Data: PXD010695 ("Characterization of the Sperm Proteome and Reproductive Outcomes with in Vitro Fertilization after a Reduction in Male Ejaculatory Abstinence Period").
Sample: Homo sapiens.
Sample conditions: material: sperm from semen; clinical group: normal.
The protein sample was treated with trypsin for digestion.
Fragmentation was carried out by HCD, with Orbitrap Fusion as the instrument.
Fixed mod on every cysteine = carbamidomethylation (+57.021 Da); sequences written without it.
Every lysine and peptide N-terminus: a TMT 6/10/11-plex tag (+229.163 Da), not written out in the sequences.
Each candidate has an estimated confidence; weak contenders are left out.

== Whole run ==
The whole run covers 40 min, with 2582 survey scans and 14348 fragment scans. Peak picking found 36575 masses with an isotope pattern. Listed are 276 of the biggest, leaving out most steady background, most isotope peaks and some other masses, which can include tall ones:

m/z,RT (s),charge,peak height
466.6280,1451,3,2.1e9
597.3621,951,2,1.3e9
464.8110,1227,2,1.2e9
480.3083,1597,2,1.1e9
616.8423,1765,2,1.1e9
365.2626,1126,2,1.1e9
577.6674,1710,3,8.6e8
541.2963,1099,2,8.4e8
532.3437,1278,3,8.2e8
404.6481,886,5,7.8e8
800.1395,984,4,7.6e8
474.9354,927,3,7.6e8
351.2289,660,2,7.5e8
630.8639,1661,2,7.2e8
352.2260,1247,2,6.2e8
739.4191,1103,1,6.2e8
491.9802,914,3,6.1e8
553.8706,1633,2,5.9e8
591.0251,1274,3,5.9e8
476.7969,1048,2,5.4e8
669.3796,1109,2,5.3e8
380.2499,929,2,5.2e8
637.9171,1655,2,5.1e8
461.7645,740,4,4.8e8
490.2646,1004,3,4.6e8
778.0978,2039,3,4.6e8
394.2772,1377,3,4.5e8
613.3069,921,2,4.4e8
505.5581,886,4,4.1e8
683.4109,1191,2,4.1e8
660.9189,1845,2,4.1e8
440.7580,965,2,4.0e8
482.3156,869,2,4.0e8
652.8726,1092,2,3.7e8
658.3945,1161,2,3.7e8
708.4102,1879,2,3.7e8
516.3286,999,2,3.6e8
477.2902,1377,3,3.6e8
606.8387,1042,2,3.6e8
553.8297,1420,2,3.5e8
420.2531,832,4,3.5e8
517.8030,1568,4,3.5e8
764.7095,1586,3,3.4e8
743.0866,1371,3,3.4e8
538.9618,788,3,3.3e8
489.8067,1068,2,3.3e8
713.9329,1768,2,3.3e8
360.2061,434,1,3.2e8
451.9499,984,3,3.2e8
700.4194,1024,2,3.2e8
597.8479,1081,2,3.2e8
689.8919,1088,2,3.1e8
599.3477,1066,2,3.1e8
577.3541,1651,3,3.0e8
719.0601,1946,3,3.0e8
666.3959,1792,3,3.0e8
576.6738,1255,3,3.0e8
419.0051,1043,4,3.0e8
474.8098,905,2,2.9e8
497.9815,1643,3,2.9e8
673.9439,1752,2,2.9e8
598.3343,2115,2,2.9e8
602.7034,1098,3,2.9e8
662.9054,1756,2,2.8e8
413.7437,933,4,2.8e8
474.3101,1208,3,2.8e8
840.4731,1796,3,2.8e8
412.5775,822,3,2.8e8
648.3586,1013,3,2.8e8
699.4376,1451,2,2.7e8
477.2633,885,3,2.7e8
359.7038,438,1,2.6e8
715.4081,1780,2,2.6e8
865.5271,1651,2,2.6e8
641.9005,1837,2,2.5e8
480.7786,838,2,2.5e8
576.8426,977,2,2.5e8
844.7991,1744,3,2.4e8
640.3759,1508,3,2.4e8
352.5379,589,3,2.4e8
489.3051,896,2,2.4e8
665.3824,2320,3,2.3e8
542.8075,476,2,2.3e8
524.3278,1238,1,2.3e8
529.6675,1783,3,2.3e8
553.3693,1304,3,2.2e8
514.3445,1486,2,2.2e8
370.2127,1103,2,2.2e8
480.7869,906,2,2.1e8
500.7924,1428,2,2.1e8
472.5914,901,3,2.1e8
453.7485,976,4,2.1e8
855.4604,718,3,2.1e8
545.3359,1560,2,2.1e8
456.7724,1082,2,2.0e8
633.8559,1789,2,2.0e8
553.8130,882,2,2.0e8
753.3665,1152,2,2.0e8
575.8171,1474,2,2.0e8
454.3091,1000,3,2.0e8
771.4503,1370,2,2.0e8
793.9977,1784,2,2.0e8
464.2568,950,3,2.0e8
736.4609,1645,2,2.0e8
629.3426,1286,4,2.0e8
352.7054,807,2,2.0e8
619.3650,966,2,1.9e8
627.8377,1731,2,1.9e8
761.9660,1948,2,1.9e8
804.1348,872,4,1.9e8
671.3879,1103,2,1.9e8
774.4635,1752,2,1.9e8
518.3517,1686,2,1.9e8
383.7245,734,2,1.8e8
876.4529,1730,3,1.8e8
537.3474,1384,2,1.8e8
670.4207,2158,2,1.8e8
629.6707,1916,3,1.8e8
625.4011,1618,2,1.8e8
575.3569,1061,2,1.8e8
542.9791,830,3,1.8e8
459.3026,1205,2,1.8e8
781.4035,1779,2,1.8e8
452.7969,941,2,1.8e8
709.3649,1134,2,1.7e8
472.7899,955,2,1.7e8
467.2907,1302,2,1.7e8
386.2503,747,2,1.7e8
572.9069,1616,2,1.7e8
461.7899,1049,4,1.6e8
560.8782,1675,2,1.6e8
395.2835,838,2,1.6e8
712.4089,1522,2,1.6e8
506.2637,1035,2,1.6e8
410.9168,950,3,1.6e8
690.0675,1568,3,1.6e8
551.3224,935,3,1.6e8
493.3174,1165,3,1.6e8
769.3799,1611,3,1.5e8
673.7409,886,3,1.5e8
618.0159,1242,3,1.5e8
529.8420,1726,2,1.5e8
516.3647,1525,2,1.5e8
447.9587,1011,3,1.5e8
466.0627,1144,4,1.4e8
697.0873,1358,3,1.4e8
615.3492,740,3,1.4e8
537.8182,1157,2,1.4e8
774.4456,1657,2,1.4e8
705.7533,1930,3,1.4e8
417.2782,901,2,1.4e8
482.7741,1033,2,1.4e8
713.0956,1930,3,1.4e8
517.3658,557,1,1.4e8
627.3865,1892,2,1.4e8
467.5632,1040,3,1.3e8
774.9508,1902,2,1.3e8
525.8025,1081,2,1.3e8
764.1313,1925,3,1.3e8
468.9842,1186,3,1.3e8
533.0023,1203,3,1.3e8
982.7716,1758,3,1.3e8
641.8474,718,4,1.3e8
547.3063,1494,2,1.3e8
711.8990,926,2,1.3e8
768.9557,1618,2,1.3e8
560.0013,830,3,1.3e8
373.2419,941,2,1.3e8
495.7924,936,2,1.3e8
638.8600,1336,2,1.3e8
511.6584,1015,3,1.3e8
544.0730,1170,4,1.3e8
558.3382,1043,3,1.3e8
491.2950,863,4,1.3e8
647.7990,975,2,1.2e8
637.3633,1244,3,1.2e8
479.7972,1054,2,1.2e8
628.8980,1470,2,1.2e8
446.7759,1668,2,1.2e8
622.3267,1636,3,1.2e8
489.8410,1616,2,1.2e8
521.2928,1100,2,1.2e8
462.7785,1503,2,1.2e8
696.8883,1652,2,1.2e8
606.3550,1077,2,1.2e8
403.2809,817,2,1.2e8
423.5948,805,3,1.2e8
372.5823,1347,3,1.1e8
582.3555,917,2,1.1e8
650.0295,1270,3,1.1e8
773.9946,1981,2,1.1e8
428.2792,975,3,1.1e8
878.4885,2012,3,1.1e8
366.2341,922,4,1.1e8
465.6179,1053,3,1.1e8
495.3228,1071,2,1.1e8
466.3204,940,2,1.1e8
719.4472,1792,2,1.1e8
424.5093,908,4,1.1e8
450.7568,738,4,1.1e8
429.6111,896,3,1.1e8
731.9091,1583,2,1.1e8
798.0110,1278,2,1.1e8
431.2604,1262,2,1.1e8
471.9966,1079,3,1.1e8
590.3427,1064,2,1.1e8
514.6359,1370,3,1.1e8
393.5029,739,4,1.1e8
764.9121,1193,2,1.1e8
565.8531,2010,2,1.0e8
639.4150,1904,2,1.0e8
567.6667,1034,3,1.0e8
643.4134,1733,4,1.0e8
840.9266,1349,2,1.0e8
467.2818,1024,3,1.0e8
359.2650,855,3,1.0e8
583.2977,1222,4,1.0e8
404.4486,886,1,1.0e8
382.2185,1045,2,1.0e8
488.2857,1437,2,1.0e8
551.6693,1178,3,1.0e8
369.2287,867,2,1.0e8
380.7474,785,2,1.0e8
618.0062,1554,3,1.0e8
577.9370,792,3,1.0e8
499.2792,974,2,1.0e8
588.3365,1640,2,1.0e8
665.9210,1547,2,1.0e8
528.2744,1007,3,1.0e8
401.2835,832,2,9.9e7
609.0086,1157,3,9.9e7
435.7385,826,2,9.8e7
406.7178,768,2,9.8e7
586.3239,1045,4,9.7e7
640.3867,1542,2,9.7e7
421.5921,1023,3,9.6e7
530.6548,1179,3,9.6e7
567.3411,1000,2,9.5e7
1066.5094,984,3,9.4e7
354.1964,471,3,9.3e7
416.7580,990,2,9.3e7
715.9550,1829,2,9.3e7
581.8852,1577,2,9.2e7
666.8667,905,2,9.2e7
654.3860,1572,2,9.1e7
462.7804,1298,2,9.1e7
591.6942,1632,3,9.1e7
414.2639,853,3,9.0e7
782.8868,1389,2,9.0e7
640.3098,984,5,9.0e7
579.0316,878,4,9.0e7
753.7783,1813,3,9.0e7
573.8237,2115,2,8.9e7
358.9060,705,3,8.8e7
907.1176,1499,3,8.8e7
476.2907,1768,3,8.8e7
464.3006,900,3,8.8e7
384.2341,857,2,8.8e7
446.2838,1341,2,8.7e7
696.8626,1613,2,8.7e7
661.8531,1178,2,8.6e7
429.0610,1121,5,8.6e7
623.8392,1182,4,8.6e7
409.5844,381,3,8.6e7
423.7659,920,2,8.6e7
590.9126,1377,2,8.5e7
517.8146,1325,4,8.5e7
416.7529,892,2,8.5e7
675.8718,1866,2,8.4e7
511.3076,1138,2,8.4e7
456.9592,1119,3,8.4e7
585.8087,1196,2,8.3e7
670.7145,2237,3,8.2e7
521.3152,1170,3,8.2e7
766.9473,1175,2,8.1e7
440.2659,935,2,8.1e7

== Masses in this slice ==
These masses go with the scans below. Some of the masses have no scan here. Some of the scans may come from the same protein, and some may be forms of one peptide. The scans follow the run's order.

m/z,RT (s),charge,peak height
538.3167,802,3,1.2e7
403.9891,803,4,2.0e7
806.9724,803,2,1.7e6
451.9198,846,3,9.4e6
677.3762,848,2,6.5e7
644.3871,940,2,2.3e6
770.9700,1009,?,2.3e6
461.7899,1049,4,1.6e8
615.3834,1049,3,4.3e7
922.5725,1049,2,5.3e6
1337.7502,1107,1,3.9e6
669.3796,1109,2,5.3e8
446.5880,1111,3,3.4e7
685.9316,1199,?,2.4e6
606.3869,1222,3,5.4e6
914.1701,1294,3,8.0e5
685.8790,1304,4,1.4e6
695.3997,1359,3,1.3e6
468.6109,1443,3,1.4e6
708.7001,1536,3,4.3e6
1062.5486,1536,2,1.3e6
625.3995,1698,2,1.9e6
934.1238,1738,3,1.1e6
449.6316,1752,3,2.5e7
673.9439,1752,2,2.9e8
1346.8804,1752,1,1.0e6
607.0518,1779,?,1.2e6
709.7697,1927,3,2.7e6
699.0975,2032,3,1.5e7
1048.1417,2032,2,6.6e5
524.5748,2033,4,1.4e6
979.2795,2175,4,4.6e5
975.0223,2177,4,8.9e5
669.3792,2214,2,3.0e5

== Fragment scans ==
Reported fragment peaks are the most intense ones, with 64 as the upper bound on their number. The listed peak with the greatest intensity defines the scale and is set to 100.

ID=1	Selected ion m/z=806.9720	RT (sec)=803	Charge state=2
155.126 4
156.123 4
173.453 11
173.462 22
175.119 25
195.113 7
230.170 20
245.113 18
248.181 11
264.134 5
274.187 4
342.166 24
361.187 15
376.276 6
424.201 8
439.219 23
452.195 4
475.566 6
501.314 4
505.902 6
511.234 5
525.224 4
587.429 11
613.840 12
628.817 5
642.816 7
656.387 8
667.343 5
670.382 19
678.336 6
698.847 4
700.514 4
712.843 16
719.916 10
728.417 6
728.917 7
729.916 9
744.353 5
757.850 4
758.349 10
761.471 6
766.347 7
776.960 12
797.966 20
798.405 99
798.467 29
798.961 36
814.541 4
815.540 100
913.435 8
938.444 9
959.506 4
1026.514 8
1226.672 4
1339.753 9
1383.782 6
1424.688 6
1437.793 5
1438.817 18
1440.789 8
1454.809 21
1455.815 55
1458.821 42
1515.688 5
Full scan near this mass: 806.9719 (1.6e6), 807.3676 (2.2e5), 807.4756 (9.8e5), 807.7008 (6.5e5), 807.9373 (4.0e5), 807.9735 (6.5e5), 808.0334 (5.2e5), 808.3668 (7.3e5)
Peak annotations: 175.119 -> y_1; 274.187 -> y_2; 501.314 -> y_4; 798.405 -> y_6; 913.435 -> y_7; 1026.514 -> y_8; 587.429 -> b_1; 700.514 -> b_2; 815.540 -> b_3; 1226.672 -> b_6; 613.840 -> b_6²⁺; 1339.753 -> b_7; 670.382 -> b_7²⁺; 1438.817 -> b_8; 719.916 -> b_8²⁺; 797.966 -> p-H2O²⁺; 525.224 -> HCNI internal; 230.170 -> whole tag; 798.467 -> p-H2O²⁺ isotope
Interpretation: KLDHCNIVR
Match confidence: firm
Alternatives: none close
Protein: Glycogen synthase kinase-3 beta (GSK3B, P49841) (or a close relative)

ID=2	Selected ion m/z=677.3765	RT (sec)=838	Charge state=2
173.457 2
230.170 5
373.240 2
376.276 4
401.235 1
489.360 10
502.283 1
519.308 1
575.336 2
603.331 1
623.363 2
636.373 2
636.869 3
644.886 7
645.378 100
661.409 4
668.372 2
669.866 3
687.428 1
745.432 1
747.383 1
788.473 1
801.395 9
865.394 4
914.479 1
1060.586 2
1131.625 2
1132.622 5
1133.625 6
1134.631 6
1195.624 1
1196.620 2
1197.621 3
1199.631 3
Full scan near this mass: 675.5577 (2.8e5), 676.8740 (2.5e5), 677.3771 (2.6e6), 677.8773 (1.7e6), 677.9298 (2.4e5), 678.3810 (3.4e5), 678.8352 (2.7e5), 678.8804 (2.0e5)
Peak annotations: 376.276 -> y_1; 489.360 -> y_2; 401.235 -> b_2; 502.283 -> b_3; 603.331 -> b_4; 865.394 -> b_6; 687.428 -> y_4-CH4SO; 788.473 -> y_5-CH4SO; 801.395 -> b_6-CH4SO; 914.479 -> b_7-CH4SO; 373.240 -> a_2; 575.336 -> a_4; 645.378 -> p-CH4SO²⁺; 668.372 -> p-H2O²⁺; 230.170 -> whole tag
Interpretation: GNTTM(+15.99)DIK
Match confidence: good
Alternatives: none close
Protein: Calcium-binding tyrosine phosphorylation-regulated protein (CABYR, O75952)

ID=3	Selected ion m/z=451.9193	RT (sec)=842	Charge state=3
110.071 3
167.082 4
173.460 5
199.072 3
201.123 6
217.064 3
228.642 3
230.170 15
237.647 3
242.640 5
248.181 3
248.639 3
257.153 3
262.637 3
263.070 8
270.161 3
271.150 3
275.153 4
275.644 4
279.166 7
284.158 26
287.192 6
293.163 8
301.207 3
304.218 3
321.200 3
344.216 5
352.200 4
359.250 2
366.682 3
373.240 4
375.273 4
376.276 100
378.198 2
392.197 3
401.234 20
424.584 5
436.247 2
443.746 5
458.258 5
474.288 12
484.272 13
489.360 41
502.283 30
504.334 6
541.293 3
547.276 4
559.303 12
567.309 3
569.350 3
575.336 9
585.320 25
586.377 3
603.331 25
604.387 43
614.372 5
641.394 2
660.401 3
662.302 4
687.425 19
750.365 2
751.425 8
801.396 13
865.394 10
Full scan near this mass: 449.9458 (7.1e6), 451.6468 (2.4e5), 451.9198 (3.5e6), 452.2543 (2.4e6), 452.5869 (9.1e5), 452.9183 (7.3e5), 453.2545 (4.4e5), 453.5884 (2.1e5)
Same neutral mass as scan 2, at another charge and at about the same time. Shared peaks include that scan's b_2, b_3, b_4, b_6, y_1 and y_2.
Peak annotations: 376.276 -> y_1; 489.360 -> y_2; 604.387 -> y_3; 751.425 -> y_4; 287.192 -> b_1; 401.234 -> b_2; 502.283 -> b_3; 603.331 -> b_4; 750.365 -> b_5; 865.394 -> b_6; 359.250 -> y_1-NH3; 586.377 -> y_3-H2O; 687.425 -> y_4-CH4SO; 484.272 -> b_3-H2O; 585.320 -> b_4-H2O; 801.396 -> b_6-CH4SO; 373.240 -> a_2; 474.288 -> a_3; 575.336 -> a_4; 263.070 -> M(+15.99)D internal; 230.170 -> whole tag
Interpretation: GNTTM(+15.99)DIK
Match confidence: firm
Alternatives: none close
Protein: Calcium-binding tyrosine phosphorylation-regulated protein (CABYR, O75952)

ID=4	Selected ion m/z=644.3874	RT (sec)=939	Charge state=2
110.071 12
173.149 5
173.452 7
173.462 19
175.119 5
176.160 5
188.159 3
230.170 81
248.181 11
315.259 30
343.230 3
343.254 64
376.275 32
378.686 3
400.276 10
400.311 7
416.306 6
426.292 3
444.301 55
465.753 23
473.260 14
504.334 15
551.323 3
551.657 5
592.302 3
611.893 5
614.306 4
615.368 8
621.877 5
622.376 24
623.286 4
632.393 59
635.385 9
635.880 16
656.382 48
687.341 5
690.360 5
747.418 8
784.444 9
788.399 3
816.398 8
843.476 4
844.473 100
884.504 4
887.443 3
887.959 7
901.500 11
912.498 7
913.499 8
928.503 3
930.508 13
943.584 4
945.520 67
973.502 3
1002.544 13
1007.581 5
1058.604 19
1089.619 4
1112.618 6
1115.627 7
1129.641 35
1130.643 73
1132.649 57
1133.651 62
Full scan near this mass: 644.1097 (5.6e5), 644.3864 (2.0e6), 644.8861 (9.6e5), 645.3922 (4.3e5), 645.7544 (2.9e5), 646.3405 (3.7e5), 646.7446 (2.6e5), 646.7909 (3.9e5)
Peak annotations: 376.275 -> y_1; 504.334 -> y_2; 632.393 -> y_3; 747.418 -> y_4; 844.473 -> y_5; 945.520 -> y_6; 473.260 -> y_6²⁺; 343.254 -> b_1; 444.301 -> b_2; 656.382 -> b_4; 784.444 -> b_5; 912.498 -> b_6; 615.368 -> y_3-NH3; 426.292 -> b_2-H2O; 315.259 -> a_1; 416.306 -> a_2; 884.504 -> a_6; 635.385 -> p-H2O²⁺; 635.880 -> p-NH3²⁺; 230.170 -> whole tag; 913.499 -> b_6 isotope
Interpretation: ITPDQQK
Match confidence: firm
Alternatives: none close
Protein: Ras-related protein Rab-8A (RAB8A, P61006)

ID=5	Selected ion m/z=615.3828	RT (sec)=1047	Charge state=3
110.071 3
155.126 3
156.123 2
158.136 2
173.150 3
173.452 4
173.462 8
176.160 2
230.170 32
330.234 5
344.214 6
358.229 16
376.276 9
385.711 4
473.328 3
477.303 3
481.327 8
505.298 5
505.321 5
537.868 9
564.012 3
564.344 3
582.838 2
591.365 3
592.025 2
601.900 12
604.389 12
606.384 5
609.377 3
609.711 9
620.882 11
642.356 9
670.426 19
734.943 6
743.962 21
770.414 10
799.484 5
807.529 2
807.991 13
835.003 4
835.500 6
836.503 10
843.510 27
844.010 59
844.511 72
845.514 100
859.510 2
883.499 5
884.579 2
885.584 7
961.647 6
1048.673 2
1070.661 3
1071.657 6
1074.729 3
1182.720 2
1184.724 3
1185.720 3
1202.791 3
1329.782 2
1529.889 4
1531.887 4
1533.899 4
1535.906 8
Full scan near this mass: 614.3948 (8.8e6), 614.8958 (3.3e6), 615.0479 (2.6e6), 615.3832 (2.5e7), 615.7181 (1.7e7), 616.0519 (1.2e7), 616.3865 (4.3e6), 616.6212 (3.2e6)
Peak annotations: 376.276 -> y_1; 505.321 -> y_2; 604.389 -> y_3; 961.647 -> y_4; 481.327 -> y_4²⁺; 1074.729 -> y_5; 537.868 -> y_5²⁺; 1202.791 -> y_6; 601.900 -> y_6²⁺; 743.962 -> y_8²⁺; 358.229 -> b_1; 505.298 -> b_2; 642.356 -> b_3; 770.414 -> b_4; 385.711 -> b_4²⁺; 883.499 -> b_5; 620.882 -> b_6²⁺; 734.943 -> b_8²⁺; 330.234 -> a_1; 477.303 -> a_2; 609.377 -> p-H2O³⁺; 609.711 -> p-NH3³⁺; 110.071 -> imm(H); 230.170 -> whole tag
Interpretation: QFHQIKVEK
Match confidence: firm
Alternatives: none close
Protein: Calcium-binding tyrosine phosphorylation-regulated protein (CABYR, O75952)

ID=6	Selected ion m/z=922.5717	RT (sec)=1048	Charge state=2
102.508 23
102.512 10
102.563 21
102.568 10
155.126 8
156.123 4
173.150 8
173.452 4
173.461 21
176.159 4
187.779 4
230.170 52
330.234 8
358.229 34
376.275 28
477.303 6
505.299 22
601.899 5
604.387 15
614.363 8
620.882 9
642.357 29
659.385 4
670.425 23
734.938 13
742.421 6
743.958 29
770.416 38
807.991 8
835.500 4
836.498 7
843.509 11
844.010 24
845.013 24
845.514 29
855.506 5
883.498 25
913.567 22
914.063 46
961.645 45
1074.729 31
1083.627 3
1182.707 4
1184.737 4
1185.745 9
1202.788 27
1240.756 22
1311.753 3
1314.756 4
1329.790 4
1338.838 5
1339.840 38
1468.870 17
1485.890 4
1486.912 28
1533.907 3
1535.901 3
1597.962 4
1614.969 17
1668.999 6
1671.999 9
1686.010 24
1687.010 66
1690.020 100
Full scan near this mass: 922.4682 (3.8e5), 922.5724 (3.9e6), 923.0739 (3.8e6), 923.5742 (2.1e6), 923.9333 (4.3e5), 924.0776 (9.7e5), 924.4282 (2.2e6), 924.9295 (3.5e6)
Same neutral mass as scan 5, at another charge and at about the same time. The peaks in common include scan 5's b_8²⁺, y_1, y_3, y_4, y_5, y_6, y_6²⁺ and y_8²⁺.
Peak annotations: 376.275 -> y_1; 604.387 -> y_3; 961.645 -> y_4; 1074.729 -> y_5; 1202.788 -> y_6; 601.899 -> y_6²⁺; 1486.912 -> y_8; 743.958 -> y_8²⁺; 358.229 -> b_1; 505.299 -> b_2; 642.357 -> b_3; 770.416 -> b_4; 883.498 -> b_5; 1240.756 -> b_6; 620.882 -> b_6²⁺; 1468.870 -> b_8; 734.938 -> b_8²⁺; 330.234 -> a_1; 477.303 -> a_2; 614.363 -> a_3; 742.421 -> a_4; 855.506 -> a_5; 913.567 -> p-H2O²⁺; 914.063 -> p-NH3²⁺; 230.170 -> whole tag
Interpretation: QFHQIKVEK
Match confidence: firm
Alternatives: none close
Protein: Calcium-binding tyrosine phosphorylation-regulated protein (CABYR, O75952)

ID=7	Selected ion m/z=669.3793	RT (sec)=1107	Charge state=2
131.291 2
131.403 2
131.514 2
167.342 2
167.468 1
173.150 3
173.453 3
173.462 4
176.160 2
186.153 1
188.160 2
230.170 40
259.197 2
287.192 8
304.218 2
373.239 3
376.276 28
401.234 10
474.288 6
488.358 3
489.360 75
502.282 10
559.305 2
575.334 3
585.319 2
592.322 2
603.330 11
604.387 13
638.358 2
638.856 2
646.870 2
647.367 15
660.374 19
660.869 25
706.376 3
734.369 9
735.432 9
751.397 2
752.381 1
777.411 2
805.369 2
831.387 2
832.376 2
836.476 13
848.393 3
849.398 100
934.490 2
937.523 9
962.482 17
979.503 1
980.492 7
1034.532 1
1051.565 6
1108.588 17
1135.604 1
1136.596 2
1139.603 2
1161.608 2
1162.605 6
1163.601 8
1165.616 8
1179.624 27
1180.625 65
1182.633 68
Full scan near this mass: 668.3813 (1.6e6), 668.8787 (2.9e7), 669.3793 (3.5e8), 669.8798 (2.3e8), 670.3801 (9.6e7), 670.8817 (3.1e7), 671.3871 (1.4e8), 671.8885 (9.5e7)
Relative to scan 3, this peptide measures about 15.99 Da lighter. The peaks in common include scan 3's b_1, b_2, b_3, b_4, y_1, y_2 and y_3. Moved by the same mass: scan 3's b_5 to 734.369, b_6 to 849.398, y_4 to 735.432.
Peak annotations: 376.276 -> y_1; 489.360 -> y_2; 604.387 -> y_3; 735.432 -> y_4; 836.476 -> y_5; 937.523 -> y_6; 1051.565 -> y_7; 287.192 -> b_1; 401.234 -> b_2; 502.282 -> b_3; 603.330 -> b_4; 734.369 -> b_5; 849.398 -> b_6; 962.482 -> b_7; 1034.532 -> y_7-NH3; 585.319 -> b_4-H2O; 831.387 -> b_6-H2O; 832.376 -> b_6-NH3; 259.197 -> a_1; 373.239 -> a_2; 474.288 -> a_3; 575.334 -> a_4; 706.376 -> a_5; 934.490 -> a_7; 660.374 -> p-H2O²⁺; 660.869 -> p-NH3²⁺; 230.170 -> whole tag
Interpretation: GNTTMDIK
Match confidence: firm
Alternatives: none close
Protein: Calcium-binding tyrosine phosphorylation-regulated protein (CABYR, O75952)

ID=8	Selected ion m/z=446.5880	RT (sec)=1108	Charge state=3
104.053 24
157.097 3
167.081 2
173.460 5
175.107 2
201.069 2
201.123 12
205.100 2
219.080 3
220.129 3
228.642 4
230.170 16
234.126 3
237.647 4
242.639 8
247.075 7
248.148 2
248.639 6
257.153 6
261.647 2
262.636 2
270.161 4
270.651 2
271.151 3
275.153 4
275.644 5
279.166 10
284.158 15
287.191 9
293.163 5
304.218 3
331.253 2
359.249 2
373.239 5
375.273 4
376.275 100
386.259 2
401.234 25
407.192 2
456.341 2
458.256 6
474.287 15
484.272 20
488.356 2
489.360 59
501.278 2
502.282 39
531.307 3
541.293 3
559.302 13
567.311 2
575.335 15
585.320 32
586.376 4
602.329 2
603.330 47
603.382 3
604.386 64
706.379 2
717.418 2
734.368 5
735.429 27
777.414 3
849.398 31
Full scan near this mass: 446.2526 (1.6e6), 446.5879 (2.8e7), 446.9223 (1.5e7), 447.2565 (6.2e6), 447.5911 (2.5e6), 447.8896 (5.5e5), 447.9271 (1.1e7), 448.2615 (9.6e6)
The same neutral mass as scan 7, at another charge and at about the same time. Shared peaks include scan 7's b_3, b_4, b_5, b_6, y_1, y_2, y_3 and y_4.
Peak annotations: 376.275 -> y_1; 489.360 -> y_2; 604.386 -> y_3; 735.429 -> y_4; 287.191 -> b_1; 401.234 -> b_2; 502.282 -> b_3; 603.330 -> b_4; 734.368 -> b_5; 849.398 -> b_6; 359.249 -> y_1-NH3; 586.376 -> y_3-H2O; 717.418 -> y_4-H2O; 484.272 -> b_3-H2O; 585.320 -> b_4-H2O; 373.239 -> a_2; 474.287 -> a_3; 575.335 -> a_4; 706.379 -> a_5; 219.080 -> MD-CO internal; 247.075 -> MD internal; 104.053 -> imm(M); 230.170 -> whole tag
Interpretation: GNTTMDIK
Match confidence: firm
Alternatives: none close
Protein: Calcium-binding tyrosine phosphorylation-regulated protein (CABYR, O75952)

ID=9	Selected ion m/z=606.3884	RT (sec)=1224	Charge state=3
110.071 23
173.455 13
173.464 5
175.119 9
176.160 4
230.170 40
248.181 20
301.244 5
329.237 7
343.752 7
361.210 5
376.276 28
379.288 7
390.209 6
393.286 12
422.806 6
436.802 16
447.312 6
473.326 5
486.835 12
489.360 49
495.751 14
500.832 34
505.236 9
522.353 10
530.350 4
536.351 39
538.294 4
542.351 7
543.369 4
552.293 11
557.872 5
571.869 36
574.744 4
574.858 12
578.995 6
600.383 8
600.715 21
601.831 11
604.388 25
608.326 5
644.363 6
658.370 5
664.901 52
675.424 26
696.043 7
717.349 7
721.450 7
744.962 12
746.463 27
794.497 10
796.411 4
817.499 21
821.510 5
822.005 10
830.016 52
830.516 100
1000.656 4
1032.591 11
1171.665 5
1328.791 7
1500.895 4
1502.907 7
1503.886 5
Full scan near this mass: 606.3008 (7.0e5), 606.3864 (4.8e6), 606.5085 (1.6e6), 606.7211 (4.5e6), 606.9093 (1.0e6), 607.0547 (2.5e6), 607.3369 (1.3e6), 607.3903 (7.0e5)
Peak annotations: 376.276 -> y_1; 489.360 -> y_2; 604.388 -> y_3; 675.424 -> y_4; 746.463 -> y_5; 817.499 -> y_6; 1032.591 -> y_8; 744.962 -> y_10²⁺; 329.237 -> b_1; 343.752 -> b_2²⁺; 393.286 -> b_3²⁺; 436.802 -> b_4²⁺; 1000.656 -> b_5; 500.832 -> b_5²⁺; 536.351 -> b_6²⁺; 571.869 -> b_7²⁺; 1328.791 -> b_9; 664.901 -> b_9²⁺; 721.450 -> b_10²⁺; 301.244 -> a_1; 600.383 -> p-H2O³⁺; 600.715 -> p-NH3³⁺; 230.170 -> whole tag
Interpretation: VKVSQAAADLK
Match confidence: firm
Alternatives: none close
Protein: Guanine nucleotide-binding protein G(I)/G(S)/G(O) subunit gamma-5B (GNG5B, A0A804HLA8) (or a close relative)

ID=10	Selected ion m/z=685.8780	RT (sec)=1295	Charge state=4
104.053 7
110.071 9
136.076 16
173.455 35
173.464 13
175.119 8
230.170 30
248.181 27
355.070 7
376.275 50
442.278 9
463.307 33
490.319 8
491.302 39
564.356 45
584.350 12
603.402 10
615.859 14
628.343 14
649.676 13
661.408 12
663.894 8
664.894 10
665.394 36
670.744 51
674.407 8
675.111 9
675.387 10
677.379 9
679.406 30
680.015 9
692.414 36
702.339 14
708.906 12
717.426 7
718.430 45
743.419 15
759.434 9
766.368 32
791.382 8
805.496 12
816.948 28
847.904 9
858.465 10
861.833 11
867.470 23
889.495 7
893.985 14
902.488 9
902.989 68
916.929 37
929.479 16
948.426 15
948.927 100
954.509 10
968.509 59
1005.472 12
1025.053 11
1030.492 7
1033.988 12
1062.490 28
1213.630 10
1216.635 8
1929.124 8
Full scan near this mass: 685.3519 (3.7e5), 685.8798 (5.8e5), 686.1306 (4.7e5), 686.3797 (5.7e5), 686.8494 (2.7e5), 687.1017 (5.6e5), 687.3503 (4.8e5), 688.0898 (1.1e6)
Peak annotations: 376.275 -> y_1; 463.307 -> y_2; 564.356 -> y_3; 692.414 -> y_4; 805.496 -> y_5; 615.859 -> b_7²⁺; 665.394 -> b_8²⁺; 708.906 -> b_9²⁺; 759.434 -> b_10²⁺; 816.948 -> b_11²⁺; 867.470 -> b_12²⁺; 902.989 -> b_13²⁺; 968.509 -> b_14²⁺; 1025.053 -> b_15²⁺; 674.407 -> y_4-H2O; 675.387 -> y_4-NH3; 858.465 -> b_12-H2O²⁺; 893.985 -> b_13-H2O²⁺; 104.053 -> imm(M); 230.170 -> whole tag
Interpretation: SAELNKEVSTN(+0.98)TAMIQTSK
Match confidence: firm
Alternatives: none close
Protein: Keratin, type I cytoskeletal 13 (KRT13, P13646) (or a close relative), a common contaminant

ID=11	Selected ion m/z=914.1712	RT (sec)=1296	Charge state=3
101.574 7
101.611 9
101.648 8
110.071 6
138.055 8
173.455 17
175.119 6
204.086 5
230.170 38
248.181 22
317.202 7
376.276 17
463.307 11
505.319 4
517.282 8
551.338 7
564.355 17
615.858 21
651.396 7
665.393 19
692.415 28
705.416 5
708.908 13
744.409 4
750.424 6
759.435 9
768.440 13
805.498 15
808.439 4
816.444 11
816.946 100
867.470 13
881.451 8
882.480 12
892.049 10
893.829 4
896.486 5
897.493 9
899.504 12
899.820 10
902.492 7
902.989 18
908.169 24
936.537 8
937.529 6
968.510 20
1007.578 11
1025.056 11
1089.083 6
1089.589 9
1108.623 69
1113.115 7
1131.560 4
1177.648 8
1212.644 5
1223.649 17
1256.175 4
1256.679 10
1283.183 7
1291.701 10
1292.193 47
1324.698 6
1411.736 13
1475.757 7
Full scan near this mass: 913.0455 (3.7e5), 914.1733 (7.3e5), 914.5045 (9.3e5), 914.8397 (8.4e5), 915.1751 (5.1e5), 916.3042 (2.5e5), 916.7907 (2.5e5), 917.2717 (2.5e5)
Same neutral mass as scan 10, at another charge and at about the same time. Recurring here: that scan's b_13²⁺, b_14²⁺, b_15²⁺, y_1, y_2, y_3, y_4 and y_5.
Peak annotations: 376.276 -> y_1; 463.307 -> y_2; 564.355 -> y_3; 692.415 -> y_4; 805.498 -> y_5; 936.537 -> y_6; 1007.578 -> y_7; 1108.623 -> y_8; 1223.649 -> y_9; 1324.698 -> y_10; 1411.736 -> y_11; 317.202 -> b_1; 517.282 -> b_3; 744.409 -> b_5; 551.338 -> b_6²⁺; 615.858 -> b_7²⁺; 665.393 -> b_8²⁺; 708.908 -> b_9²⁺; 759.435 -> b_10²⁺; 816.946 -> b_11²⁺; 867.470 -> b_12²⁺; 902.989 -> b_13²⁺; 968.510 -> b_14²⁺; 1025.056 -> b_15²⁺; 1089.083 -> b_16²⁺; 750.424 -> b_10-H2O²⁺; 808.439 -> b_11-NH3²⁺; 908.169 -> p-H2O³⁺; 230.170 -> whole tag; 1089.589 -> b_16²⁺ isotope
Interpretation: SAELNKEVSTN(+0.98)TAMIQTSK
Match confidence: firm
Alternatives: none close
Protein: Keratin, type I cytoskeletal 13 (KRT13, P13646) (or a close relative), a common contaminant

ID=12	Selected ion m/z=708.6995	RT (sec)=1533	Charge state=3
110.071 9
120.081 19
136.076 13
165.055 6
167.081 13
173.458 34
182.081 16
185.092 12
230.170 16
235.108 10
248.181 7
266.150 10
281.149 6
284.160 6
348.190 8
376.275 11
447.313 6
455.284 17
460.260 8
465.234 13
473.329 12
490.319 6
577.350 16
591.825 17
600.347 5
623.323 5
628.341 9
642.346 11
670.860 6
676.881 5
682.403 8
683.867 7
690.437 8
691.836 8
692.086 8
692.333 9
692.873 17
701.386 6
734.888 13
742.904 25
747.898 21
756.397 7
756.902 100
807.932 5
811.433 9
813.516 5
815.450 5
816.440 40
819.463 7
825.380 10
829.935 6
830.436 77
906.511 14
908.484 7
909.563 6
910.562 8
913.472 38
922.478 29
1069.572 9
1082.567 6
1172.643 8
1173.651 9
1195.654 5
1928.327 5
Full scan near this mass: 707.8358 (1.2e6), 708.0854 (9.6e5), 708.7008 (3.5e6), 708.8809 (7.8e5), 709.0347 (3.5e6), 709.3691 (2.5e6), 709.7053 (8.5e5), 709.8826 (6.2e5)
Peak annotations: 182.081 -> y_1; 281.149 -> y_2; 465.234 -> y_4; 460.260 -> b_2; 623.323 -> b_3; 825.380 -> b_5; 591.825 -> b_6²⁺; 642.346 -> b_7²⁺; 692.873 -> b_8²⁺; 756.902 -> b_9²⁺; 830.436 -> b_10²⁺; 922.478 -> b_12²⁺; 683.867 -> b_8-H2O²⁺; 747.898 -> b_9-H2O²⁺; 913.472 -> b_12-H2O²⁺; 167.081 -> PS-H2O internal; 185.092 -> PS internal; 266.150 -> PSV-H2O internal; 284.160 -> PSV internal; 120.081 -> imm(F); 136.076 -> imm(Y); 230.170 -> whole tag
Interpretation: TEYSDKTTQFPSVY
Match confidence: firm
Alternatives: none close
Protein: Calcium-binding tyrosine phosphorylation-regulated protein (CABYR, O75952)

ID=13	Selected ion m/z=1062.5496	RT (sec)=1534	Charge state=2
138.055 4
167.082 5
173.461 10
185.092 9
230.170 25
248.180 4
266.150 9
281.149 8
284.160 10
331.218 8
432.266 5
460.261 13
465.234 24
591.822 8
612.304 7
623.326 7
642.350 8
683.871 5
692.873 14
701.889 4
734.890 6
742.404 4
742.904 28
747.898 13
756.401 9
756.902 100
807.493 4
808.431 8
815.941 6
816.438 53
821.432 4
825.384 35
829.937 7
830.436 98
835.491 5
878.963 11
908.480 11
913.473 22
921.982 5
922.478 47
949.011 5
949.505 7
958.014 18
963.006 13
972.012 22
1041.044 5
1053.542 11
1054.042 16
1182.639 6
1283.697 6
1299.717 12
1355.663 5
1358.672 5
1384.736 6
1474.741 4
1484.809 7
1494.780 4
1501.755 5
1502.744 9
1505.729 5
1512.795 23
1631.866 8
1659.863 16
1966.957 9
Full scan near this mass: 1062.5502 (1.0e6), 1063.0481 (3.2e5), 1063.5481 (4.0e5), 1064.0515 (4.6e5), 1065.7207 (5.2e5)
The same neutral mass as scan 12, at another charge and at about the same time. Recurring here: that scan's b_5, b_7²⁺, b_8²⁺, b_9²⁺, b_10²⁺, b_12²⁺, y_2 and y_4.
Peak annotations: 281.149 -> y_2; 465.234 -> y_4; 612.304 -> y_5; 1299.717 -> y_9; 331.218 -> b_1; 460.261 -> b_2; 623.326 -> b_3; 825.384 -> b_5; 1182.639 -> b_6; 1283.697 -> b_7; 642.350 -> b_7²⁺; 1384.736 -> b_8; 692.873 -> b_8²⁺; 1512.795 -> b_9; 756.902 -> b_9²⁺; 1659.863 -> b_10; 830.436 -> b_10²⁺; 878.963 -> b_11²⁺; 922.478 -> b_12²⁺; 972.012 -> b_13²⁺; 683.871 -> b_8-H2O²⁺; 1494.780 -> b_9-H2O; 747.898 -> b_9-H2O²⁺; 821.432 -> b_10-H2O²⁺; 913.473 -> b_12-H2O²⁺; 963.006 -> b_13-H2O²⁺; 432.266 -> a_2; 1484.809 -> a_9; 1631.866 -> a_10; 1053.542 -> p-H2O²⁺; 1054.042 -> p-NH3²⁺; 167.082 -> PS-H2O internal; 185.092 -> PS internal; 266.150 -> PSV-H2O internal; 284.160 -> PSV internal; 230.170 -> whole tag
Interpretation: TEYSDKTTQFPSVY
Match confidence: firm
Alternatives: none close
Protein: Calcium-binding tyrosine phosphorylation-regulated protein (CABYR, O75952)

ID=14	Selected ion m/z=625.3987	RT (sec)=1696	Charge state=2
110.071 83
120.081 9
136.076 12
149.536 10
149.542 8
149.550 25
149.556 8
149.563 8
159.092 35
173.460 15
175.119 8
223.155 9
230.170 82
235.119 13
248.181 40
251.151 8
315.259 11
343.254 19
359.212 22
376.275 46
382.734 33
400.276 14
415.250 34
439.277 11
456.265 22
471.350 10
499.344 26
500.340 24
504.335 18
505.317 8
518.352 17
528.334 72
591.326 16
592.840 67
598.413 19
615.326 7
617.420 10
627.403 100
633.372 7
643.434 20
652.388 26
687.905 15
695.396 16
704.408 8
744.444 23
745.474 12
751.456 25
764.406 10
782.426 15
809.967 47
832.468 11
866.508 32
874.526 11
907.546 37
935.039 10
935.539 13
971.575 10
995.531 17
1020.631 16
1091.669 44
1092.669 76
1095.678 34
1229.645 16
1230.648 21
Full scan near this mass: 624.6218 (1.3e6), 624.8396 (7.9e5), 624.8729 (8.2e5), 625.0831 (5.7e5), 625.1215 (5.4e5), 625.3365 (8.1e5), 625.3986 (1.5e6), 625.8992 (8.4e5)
Peak annotations: 376.275 -> y_1; 505.317 -> y_2; 652.388 -> y_3; 751.456 -> y_4; 907.546 -> y_6; 343.254 -> b_1; 400.276 -> b_2; 499.344 -> b_3; 598.413 -> b_4; 745.474 -> b_5; 874.526 -> b_6; 315.259 -> a_1; 471.350 -> a_3; 120.081 -> imm(F); 230.170 -> whole tag
Interpretation: LGVVFEK
Match confidence: firm
Alternatives: none close
Protein: Phosphatidylinositol 3,4,5-trisphosphate 5-phosphatase 2 (INPPL1, O15357)

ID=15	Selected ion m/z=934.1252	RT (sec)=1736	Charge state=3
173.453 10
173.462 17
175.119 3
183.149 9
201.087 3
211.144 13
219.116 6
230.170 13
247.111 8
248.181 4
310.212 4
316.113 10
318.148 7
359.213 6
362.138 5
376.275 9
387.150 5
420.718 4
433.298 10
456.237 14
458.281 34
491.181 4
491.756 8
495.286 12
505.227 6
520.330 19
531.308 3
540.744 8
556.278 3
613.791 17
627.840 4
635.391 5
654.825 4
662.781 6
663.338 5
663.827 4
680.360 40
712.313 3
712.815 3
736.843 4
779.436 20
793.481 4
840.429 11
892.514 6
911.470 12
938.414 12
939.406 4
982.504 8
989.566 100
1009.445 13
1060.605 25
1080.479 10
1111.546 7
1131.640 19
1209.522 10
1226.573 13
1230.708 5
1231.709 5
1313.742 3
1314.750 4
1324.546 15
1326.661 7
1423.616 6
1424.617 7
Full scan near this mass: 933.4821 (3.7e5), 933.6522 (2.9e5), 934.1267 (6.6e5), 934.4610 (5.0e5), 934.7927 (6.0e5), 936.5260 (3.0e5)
Peak annotations: 376.275 -> y_1; 433.298 -> y_2; 520.330 -> y_3; 680.360 -> y_4; 779.436 -> y_5; 892.514 -> y_6; 989.566 -> y_7; 495.286 -> y_7²⁺; 1060.605 -> y_8; 1131.640 -> y_9; 1230.708 -> y_10; 359.213 -> b_1; 458.281 -> b_2; 938.414 -> b_6; 1009.445 -> b_7; 1080.479 -> b_8; 1209.522 -> b_9; 1324.546 -> b_10; 1423.616 -> b_11; 663.338 -> y_4-NH3; 1313.742 -> y_11-CH4SO; 840.429 -> b_6-H3PO4; 911.470 -> b_7-H3PO4; 982.504 -> b_8-H3PO4; 1111.546 -> b_9-H3PO4; 1226.573 -> b_10-H3PO4; 183.149 -> PL-CO internal; 201.087 -> EA internal; 211.144 -> PL internal; 219.116 -> VM(+15.99)-CO internal; 247.111 -> VM(+15.99) internal; 310.212 -> PLV internal; 316.113 -> AED internal; 318.148 -> M(+15.99)VA internal; 362.138 -> DVM(+15.99) internal; 387.150 -> AAED internal; 491.181 -> EDVM(+15.99) internal; 230.170 -> whole tag; 1231.709 -> y_10 isotope; 1314.750 -> y_11-CH4SO isotope; 1424.617 -> b_11 isotope
Interpretation: EVPS(+79.97)SEAAEDVM(+15.99)VAAPLVCSGK
Match confidence: tentative
Alternatives: EVPSS(+79.97)EAAEDVM(+15.99)VAAPLVCSGK - tentative
The fragments leave the site open.
Protein: Calcium-binding tyrosine phosphorylation-regulated protein (CABYR, O75952)

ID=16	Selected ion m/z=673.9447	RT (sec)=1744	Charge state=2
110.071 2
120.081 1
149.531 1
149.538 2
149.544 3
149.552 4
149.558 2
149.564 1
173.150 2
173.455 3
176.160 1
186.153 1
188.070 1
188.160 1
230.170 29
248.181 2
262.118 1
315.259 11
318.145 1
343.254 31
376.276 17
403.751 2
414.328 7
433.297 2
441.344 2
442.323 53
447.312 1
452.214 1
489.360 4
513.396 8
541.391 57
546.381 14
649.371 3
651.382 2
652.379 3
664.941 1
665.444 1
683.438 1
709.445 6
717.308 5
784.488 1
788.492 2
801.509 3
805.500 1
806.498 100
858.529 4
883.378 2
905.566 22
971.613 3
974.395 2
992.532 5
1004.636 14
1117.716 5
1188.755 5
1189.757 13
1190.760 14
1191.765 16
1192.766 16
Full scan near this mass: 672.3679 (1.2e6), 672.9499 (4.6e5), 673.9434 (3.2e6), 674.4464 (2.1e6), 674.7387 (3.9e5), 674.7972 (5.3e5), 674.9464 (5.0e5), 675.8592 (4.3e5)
Peak annotations: 376.276 -> y_1; 489.360 -> y_2; 546.381 -> y_3; 709.445 -> y_4; 806.498 -> y_5; 403.751 -> y_5²⁺; 905.566 -> y_6; 1004.636 -> y_7; 343.254 -> b_1; 442.323 -> b_2; 541.391 -> b_3; 801.509 -> b_5; 858.529 -> b_6; 971.613 -> b_7; 315.259 -> a_1; 414.328 -> a_2; 513.396 -> a_3; 664.941 -> p-H2O²⁺; 318.145 -> PYG internal; 230.170 -> whole tag; 665.444 -> p-H2O²⁺ isotope
Interpretation: LVVPYGLK
Match confidence: firm
Alternatives: none close
Protein: Calcium-binding tyrosine phosphorylation-regulated protein (CABYR, O75952)

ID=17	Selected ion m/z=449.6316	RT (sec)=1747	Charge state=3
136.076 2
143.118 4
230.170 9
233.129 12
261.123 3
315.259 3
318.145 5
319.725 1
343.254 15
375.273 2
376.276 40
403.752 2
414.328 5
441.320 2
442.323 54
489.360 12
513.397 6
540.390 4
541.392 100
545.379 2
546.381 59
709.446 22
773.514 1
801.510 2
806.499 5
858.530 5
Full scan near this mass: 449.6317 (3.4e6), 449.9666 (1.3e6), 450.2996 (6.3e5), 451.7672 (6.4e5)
Same neutral mass as scan 16, in a different charge state and at about the same time. Shared peaks include that scan's b_5, b_6, y_1, y_2, y_3, y_4, y_5 and y_5²⁺.
Peak annotations: 376.276 -> y_1; 489.360 -> y_2; 546.381 -> y_3; 709.446 -> y_4; 806.499 -> y_5; 403.752 -> y_5²⁺; 343.254 -> b_1; 442.323 -> b_2; 541.392 -> b_3; 801.510 -> b_5; 858.530 -> b_6; 315.259 -> a_1; 414.328 -> a_2; 513.397 -> a_3; 773.514 -> a_5; 233.129 -> PY-CO internal; 261.123 -> PY internal; 318.145 -> PYG internal; 136.076 -> imm(Y); 230.170 -> whole tag
Interpretation: LVVPYGLK
Match confidence: firm
Alternatives: none close
Protein: Calcium-binding tyrosine phosphorylation-regulated protein (CABYR, O75952)

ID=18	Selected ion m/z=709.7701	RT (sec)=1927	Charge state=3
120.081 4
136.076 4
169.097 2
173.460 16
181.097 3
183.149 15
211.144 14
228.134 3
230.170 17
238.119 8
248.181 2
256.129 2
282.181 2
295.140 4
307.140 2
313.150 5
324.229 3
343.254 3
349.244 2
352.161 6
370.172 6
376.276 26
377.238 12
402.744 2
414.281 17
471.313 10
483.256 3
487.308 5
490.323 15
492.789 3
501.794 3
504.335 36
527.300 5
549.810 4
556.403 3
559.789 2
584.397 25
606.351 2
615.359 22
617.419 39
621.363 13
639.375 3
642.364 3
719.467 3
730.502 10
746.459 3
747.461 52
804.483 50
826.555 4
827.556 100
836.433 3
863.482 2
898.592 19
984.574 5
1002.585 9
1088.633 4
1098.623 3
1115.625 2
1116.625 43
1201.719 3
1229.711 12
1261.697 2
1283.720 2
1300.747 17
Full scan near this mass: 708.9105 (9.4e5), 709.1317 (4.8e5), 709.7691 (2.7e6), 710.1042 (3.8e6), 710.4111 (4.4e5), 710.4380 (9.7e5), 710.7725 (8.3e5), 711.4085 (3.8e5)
Peak annotations: 376.276 -> y_1; 504.335 -> y_2; 617.419 -> y_3; 730.502 -> y_4; 827.556 -> y_5; 414.281 -> y_5²⁺; 898.592 -> y_6; 343.254 -> b_1; 471.313 -> b_2; 584.397 -> b_3; 747.461 -> b_4; 804.483 -> b_5; 1002.585 -> b_7; 1116.625 -> b_8; 1229.711 -> b_9; 1300.747 -> b_10; 487.308 -> y_2-NH3; 984.574 -> b_7-H2O; 1098.623 -> b_8-H2O; 1283.720 -> b_10-NH3; 556.403 -> a_3; 719.467 -> a_4; 1088.633 -> a_8; 1201.719 -> a_9; 169.097 -> AP internal; 183.149 -> PI-CO internal; 211.144 -> PI internal; 228.134 -> NI internal; 238.119 -> GPT-H2O internal; 256.129 -> GPT internal; 282.181 -> IAP internal; 295.140 -> PTN-H2O internal; 313.150 -> PTN internal; 324.229 -> PII internal; 370.172 -> GPTN internal; 136.076 -> imm(Y); 230.170 -> whole tag
Interpretation: LQLYGPTNIAPIIQK
Match confidence: firm
Alternatives: none close
Protein: Copine-4 (CPNE4, Q96A23)

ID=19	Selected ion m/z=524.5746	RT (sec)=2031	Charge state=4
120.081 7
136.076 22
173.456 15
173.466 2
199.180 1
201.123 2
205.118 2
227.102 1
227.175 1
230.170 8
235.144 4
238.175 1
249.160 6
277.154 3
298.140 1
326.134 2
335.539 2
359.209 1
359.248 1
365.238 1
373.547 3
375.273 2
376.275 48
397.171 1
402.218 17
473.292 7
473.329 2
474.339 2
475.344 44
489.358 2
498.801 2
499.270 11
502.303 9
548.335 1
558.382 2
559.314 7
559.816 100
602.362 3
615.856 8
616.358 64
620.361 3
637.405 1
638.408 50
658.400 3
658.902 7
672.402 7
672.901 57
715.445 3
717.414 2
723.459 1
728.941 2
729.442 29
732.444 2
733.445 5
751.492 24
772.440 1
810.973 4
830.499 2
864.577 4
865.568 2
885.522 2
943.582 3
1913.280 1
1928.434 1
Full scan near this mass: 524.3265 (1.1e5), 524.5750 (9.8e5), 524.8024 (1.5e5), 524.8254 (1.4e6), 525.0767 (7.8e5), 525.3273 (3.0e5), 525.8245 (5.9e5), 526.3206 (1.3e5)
Peak annotations: 376.275 -> y_1; 475.344 -> y_2; 238.175 -> y_2²⁺; 638.408 -> y_3; 751.492 -> y_4; 864.577 -> y_5; 402.218 -> b_2; 499.270 -> b_3; 502.303 -> b_5²⁺; 559.816 -> b_6²⁺; 616.358 -> b_7²⁺; 672.901 -> b_8²⁺; 729.442 -> b_9²⁺; 810.973 -> b_10²⁺; 359.248 -> y_1-NH3; 199.180 -> II-CO internal; 227.175 -> II internal; 249.160 -> LY-CO internal; 277.154 -> LY internal; 473.292 -> KD internal; 620.361 -> FKD internal; 717.414 -> DPFK internal; 733.445 -> FKDI internal; 830.499 -> PFKDI internal; 943.582 -> PFKDII internal; 120.081 -> imm(F); 136.076 -> imm(Y); 230.170 -> whole tag
Interpretation: GDPFKDIILYVK
Match confidence: firm
Alternatives: none close
Protein: eIF5-mimic protein 2 (BZW1, Q7L1Q6)

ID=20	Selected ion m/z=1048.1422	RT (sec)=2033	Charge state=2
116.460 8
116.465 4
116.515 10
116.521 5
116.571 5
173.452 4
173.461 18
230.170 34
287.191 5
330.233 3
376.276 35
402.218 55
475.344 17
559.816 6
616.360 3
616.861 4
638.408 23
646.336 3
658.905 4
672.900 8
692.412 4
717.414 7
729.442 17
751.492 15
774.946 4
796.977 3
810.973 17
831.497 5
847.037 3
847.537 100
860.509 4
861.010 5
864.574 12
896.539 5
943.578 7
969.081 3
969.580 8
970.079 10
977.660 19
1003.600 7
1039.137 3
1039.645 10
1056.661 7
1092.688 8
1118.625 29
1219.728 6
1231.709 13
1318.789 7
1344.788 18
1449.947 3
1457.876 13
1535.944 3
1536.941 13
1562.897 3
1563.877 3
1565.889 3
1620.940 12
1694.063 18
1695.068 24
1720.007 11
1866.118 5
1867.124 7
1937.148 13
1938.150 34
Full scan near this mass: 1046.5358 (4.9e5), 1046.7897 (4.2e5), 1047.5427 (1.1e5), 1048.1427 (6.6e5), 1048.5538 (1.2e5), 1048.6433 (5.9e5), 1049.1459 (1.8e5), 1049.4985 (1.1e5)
The same neutral mass as scan 19, at another charge and at about the same time. Shared peaks include scan 19's b_8²⁺, b_9²⁺, b_10²⁺, y_1, y_2, y_3, y_4 and y_5.
Peak annotations: 376.276 -> y_1; 475.344 -> y_2; 638.408 -> y_3; 751.492 -> y_4; 864.574 -> y_5; 977.660 -> y_6; 1092.688 -> y_7; 1449.947 -> y_8; 1694.063 -> y_10; 847.537 -> y_10²⁺; 287.191 -> b_1; 402.218 -> b_2; 646.336 -> b_4; 1003.600 -> b_5; 1118.625 -> b_6; 559.816 -> b_6²⁺; 1231.709 -> b_7; 616.360 -> b_7²⁺; 1344.788 -> b_8; 672.900 -> b_8²⁺; 1457.876 -> b_9; 729.442 -> b_9²⁺; 1620.940 -> b_10; 810.973 -> b_10²⁺; 1720.007 -> b_11; 860.509 -> b_11²⁺; 896.539 -> y_11-NH3²⁺; 1039.137 -> p-H2O²⁺; 717.414 -> DPFK internal; 943.578 -> PFKDII internal; 230.170 -> whole tag; 616.861 -> b_7²⁺ isotope; 861.010 -> b_11²⁺ isotope; 1695.068 -> y_10 isotope
Interpretation: GDPFKDIILYVK
Match confidence: firm
Alternatives: none close
Protein: eIF5-mimic protein 2 (BZW1, Q7L1Q6)

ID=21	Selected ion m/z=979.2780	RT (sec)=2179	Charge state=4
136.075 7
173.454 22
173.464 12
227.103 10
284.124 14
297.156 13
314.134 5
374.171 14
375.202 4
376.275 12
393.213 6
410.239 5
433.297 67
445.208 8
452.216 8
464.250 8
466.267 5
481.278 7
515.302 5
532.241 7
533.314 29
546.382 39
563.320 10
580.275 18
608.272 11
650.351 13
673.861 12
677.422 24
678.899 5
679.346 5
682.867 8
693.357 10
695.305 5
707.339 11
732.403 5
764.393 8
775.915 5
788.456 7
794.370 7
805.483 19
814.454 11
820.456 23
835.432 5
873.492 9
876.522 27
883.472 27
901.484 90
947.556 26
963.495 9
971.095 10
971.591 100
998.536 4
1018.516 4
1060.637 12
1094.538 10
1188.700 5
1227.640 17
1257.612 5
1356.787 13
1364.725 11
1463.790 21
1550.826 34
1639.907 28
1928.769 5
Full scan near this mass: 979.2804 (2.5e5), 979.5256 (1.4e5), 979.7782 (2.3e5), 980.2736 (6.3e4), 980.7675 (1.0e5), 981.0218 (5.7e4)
Peak annotations: 376.275 -> y_1; 433.297 -> y_2; 546.382 -> y_3; 677.422 -> y_4; 805.483 -> y_5; 876.522 -> y_6; 947.556 -> y_7; 1060.637 -> y_8; 1188.700 -> y_9; 1356.787 -> y_11; 678.899 -> y_11²⁺; 1639.907 -> y_14; 820.456 -> y_14²⁺; 533.314 -> b_3; 814.454 -> b_6; 901.484 -> b_7; 998.536 -> b_8; 1364.725 -> b_12; 1463.790 -> b_13; 1550.826 -> b_14; 788.456 -> y_5-NH3; 515.302 -> b_3-H2O; 883.472 -> b_7-H2O; 873.492 -> a_7; 284.124 -> PAD internal; 297.156 -> PAQ internal; 393.213 -> PPPT internal; 410.239 -> PAQL internal; 452.216 -> PADPA internal; 464.250 -> PPPTA internal; 466.267 -> PPTAV internal; 481.278 -> PAQLA internal; 563.320 -> PPPTAV internal; 580.275 -> PADPAQ internal; 136.075 -> imm(Y)
Interpretation: TTTPPSSPPPTAVSP(+15.99)EFAYVPADPAQLAAQMLGK at M+2
Match confidence: good
Alternatives: none close
Protein: Calcium-binding tyrosine phosphorylation-regulated protein (CABYR, O75952)

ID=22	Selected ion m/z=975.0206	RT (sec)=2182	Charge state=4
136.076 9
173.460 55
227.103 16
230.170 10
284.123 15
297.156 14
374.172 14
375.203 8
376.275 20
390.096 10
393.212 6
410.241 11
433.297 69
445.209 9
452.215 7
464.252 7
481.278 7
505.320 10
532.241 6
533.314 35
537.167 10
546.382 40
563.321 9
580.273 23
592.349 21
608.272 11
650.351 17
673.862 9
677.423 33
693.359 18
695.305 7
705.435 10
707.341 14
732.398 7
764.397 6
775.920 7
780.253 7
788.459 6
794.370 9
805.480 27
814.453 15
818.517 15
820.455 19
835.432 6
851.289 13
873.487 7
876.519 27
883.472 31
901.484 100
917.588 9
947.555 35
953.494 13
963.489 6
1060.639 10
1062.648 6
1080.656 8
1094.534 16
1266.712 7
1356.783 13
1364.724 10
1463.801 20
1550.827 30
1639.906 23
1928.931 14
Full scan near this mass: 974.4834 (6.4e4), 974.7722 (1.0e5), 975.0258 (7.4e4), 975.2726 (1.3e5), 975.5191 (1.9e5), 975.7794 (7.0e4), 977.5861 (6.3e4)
Peak annotations: 376.275 -> y_1; 433.297 -> y_2; 546.382 -> y_3; 677.423 -> y_4; 805.480 -> y_5; 876.519 -> y_6; 947.555 -> y_7; 1060.639 -> y_8; 1356.783 -> y_11; 1639.906 -> y_14; 820.455 -> y_14²⁺; 533.314 -> b_3; 814.453 -> b_6; 901.484 -> b_7; 1364.724 -> b_12; 1463.801 -> b_13; 1550.827 -> b_14; 788.459 -> y_5-NH3; 883.472 -> b_7-H2O; 505.320 -> a_3; 873.487 -> a_7; 227.103 -> PE internal; 284.123 -> PAD internal; 297.156 -> PAQ internal; 374.172 -> PEF internal; 393.212 -> PPPT internal; 410.241 -> PAQL internal; 445.209 -> PEFA internal; 452.215 -> PADPA internal; 464.252 -> PPPTA internal; 481.278 -> PAQLA internal; 563.321 -> PPPTAV internal; 580.273 -> PADPAQ internal; 608.272 -> PEFAY internal; 707.341 -> PEFAYV internal; 136.076 -> imm(Y); 230.170 -> whole tag
Interpretation: TTTPPSSPPPTAVSPEFAYVPADPAQLAAQMLGK at M+1
Match confidence: good
Alternatives: none close
Protein: Calcium-binding tyrosine phosphorylation-regulated protein (CABYR, O75952)

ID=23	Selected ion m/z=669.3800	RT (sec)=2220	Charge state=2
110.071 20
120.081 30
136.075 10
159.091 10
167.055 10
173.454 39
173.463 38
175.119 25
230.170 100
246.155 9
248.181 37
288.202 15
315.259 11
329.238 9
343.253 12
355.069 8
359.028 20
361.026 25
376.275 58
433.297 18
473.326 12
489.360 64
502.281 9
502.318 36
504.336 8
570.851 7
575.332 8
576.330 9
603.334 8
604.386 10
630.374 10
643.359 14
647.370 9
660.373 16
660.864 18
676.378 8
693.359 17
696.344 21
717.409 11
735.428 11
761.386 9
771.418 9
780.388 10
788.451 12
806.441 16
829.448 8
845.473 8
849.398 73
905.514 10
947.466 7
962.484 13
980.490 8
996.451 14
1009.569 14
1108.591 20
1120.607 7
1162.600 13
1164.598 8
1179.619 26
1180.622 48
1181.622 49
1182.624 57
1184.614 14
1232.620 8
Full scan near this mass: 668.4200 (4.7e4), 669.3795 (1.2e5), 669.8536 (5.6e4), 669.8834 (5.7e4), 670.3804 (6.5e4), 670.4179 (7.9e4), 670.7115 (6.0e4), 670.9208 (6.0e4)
The same precursor as scan 7, but 19 min later. Shared peaks include that scan's b_3, b_4, b_6, b_7, y_1, y_2, y_3 and y_4.
Peak annotations: 376.275 -> y_1; 489.360 -> y_2; 604.386 -> y_3; 735.428 -> y_4; 502.281 -> b_3; 603.334 -> b_4; 849.398 -> b_6; 962.484 -> b_7; 575.332 -> a_4; 660.373 -> p-H2O²⁺; 660.864 -> p-NH3²⁺; 230.170 -> whole tag
Interpretation: GNTTMDIK
Match confidence: firm
Alternatives: none close
Protein: Calcium-binding tyrosine phosphorylation-regulated protein (CABYR, O75952)

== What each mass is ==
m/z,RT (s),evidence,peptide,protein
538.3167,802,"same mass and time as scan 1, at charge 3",KLDHCNIVR,GSK3B (or a close relative)
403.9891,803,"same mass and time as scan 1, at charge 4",KLDHCNIVR,GSK3B (or a close relative)
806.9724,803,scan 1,KLDHCNIVR,GSK3B (or a close relative)
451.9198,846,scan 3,GNTTM(+15.99)DIK,CABYR
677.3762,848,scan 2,GNTTM(+15.99)DIK,CABYR
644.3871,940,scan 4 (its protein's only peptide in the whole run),ITPDQQK,RAB8A (rests on one peptide)
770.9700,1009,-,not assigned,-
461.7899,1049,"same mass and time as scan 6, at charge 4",QFHQIKVEK,CABYR
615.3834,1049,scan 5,QFHQIKVEK,CABYR
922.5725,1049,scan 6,QFHQIKVEK,CABYR
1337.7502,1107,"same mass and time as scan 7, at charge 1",GNTTMDIK,CABYR
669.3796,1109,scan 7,GNTTMDIK,CABYR
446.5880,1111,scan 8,GNTTMDIK,CABYR
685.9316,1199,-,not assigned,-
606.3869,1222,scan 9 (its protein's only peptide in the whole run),VKVSQAAADLK,GNG5B (or a close relative) (rests on one peptide)
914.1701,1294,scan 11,SAELNKEVSTN(+0.98)TAMIQTSK,"KRT13 (or a close relative), a contaminant"
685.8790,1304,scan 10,SAELNKEVSTN(+0.98)TAMIQTSK,"KRT13 (or a close relative), a contaminant"
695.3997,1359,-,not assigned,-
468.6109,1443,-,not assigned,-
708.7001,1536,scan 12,TEYSDKTTQFPSVY,CABYR
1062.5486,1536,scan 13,TEYSDKTTQFPSVY,CABYR
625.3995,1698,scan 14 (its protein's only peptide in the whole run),LGVVFEK,INPPL1 (rests on one peptide)
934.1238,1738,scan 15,EVPS(+79.97)SEAAEDVM(+15.99)VAAPLVCSGK (site uncertain),CABYR
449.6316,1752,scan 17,LVVPYGLK,CABYR
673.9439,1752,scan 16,LVVPYGLK,CABYR
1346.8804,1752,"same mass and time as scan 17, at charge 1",LVVPYGLK,CABYR
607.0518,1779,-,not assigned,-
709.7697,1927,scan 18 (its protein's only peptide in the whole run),LQLYGPTNIAPIIQK,CPNE4 (rests on one peptide)
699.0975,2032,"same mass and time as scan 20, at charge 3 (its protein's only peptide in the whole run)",GDPFKDIILYVK,BZW1 (rests on one peptide)
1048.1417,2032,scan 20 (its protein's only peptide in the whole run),GDPFKDIILYVK,BZW1 (rests on one peptide)
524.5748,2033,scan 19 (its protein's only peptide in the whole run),GDPFKDIILYVK,BZW1 (rests on one peptide)
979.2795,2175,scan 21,TTTPPSSPPPTAVSP(+15.99)EFAYVPADPAQLAAQMLGK at M+2,CABYR
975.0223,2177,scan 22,TTTPPSSPPPTAVSPEFAYVPADPAQLAAQMLGK at M+1,CABYR
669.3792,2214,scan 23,GNTTMDIK,CABYR

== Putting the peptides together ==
- Scans 2, 3, 5, 6, 7, 8, 12, 13, 15, 16, 17, 21, 22 and 23: 6 peptides of Calcium-binding tyrosine phosphorylation-regulated protein (CABYR, O75952). These scans cover residues 8-15, 49-56, 61-69, 113-126, 149-182 and 208-229 of its 493 residues.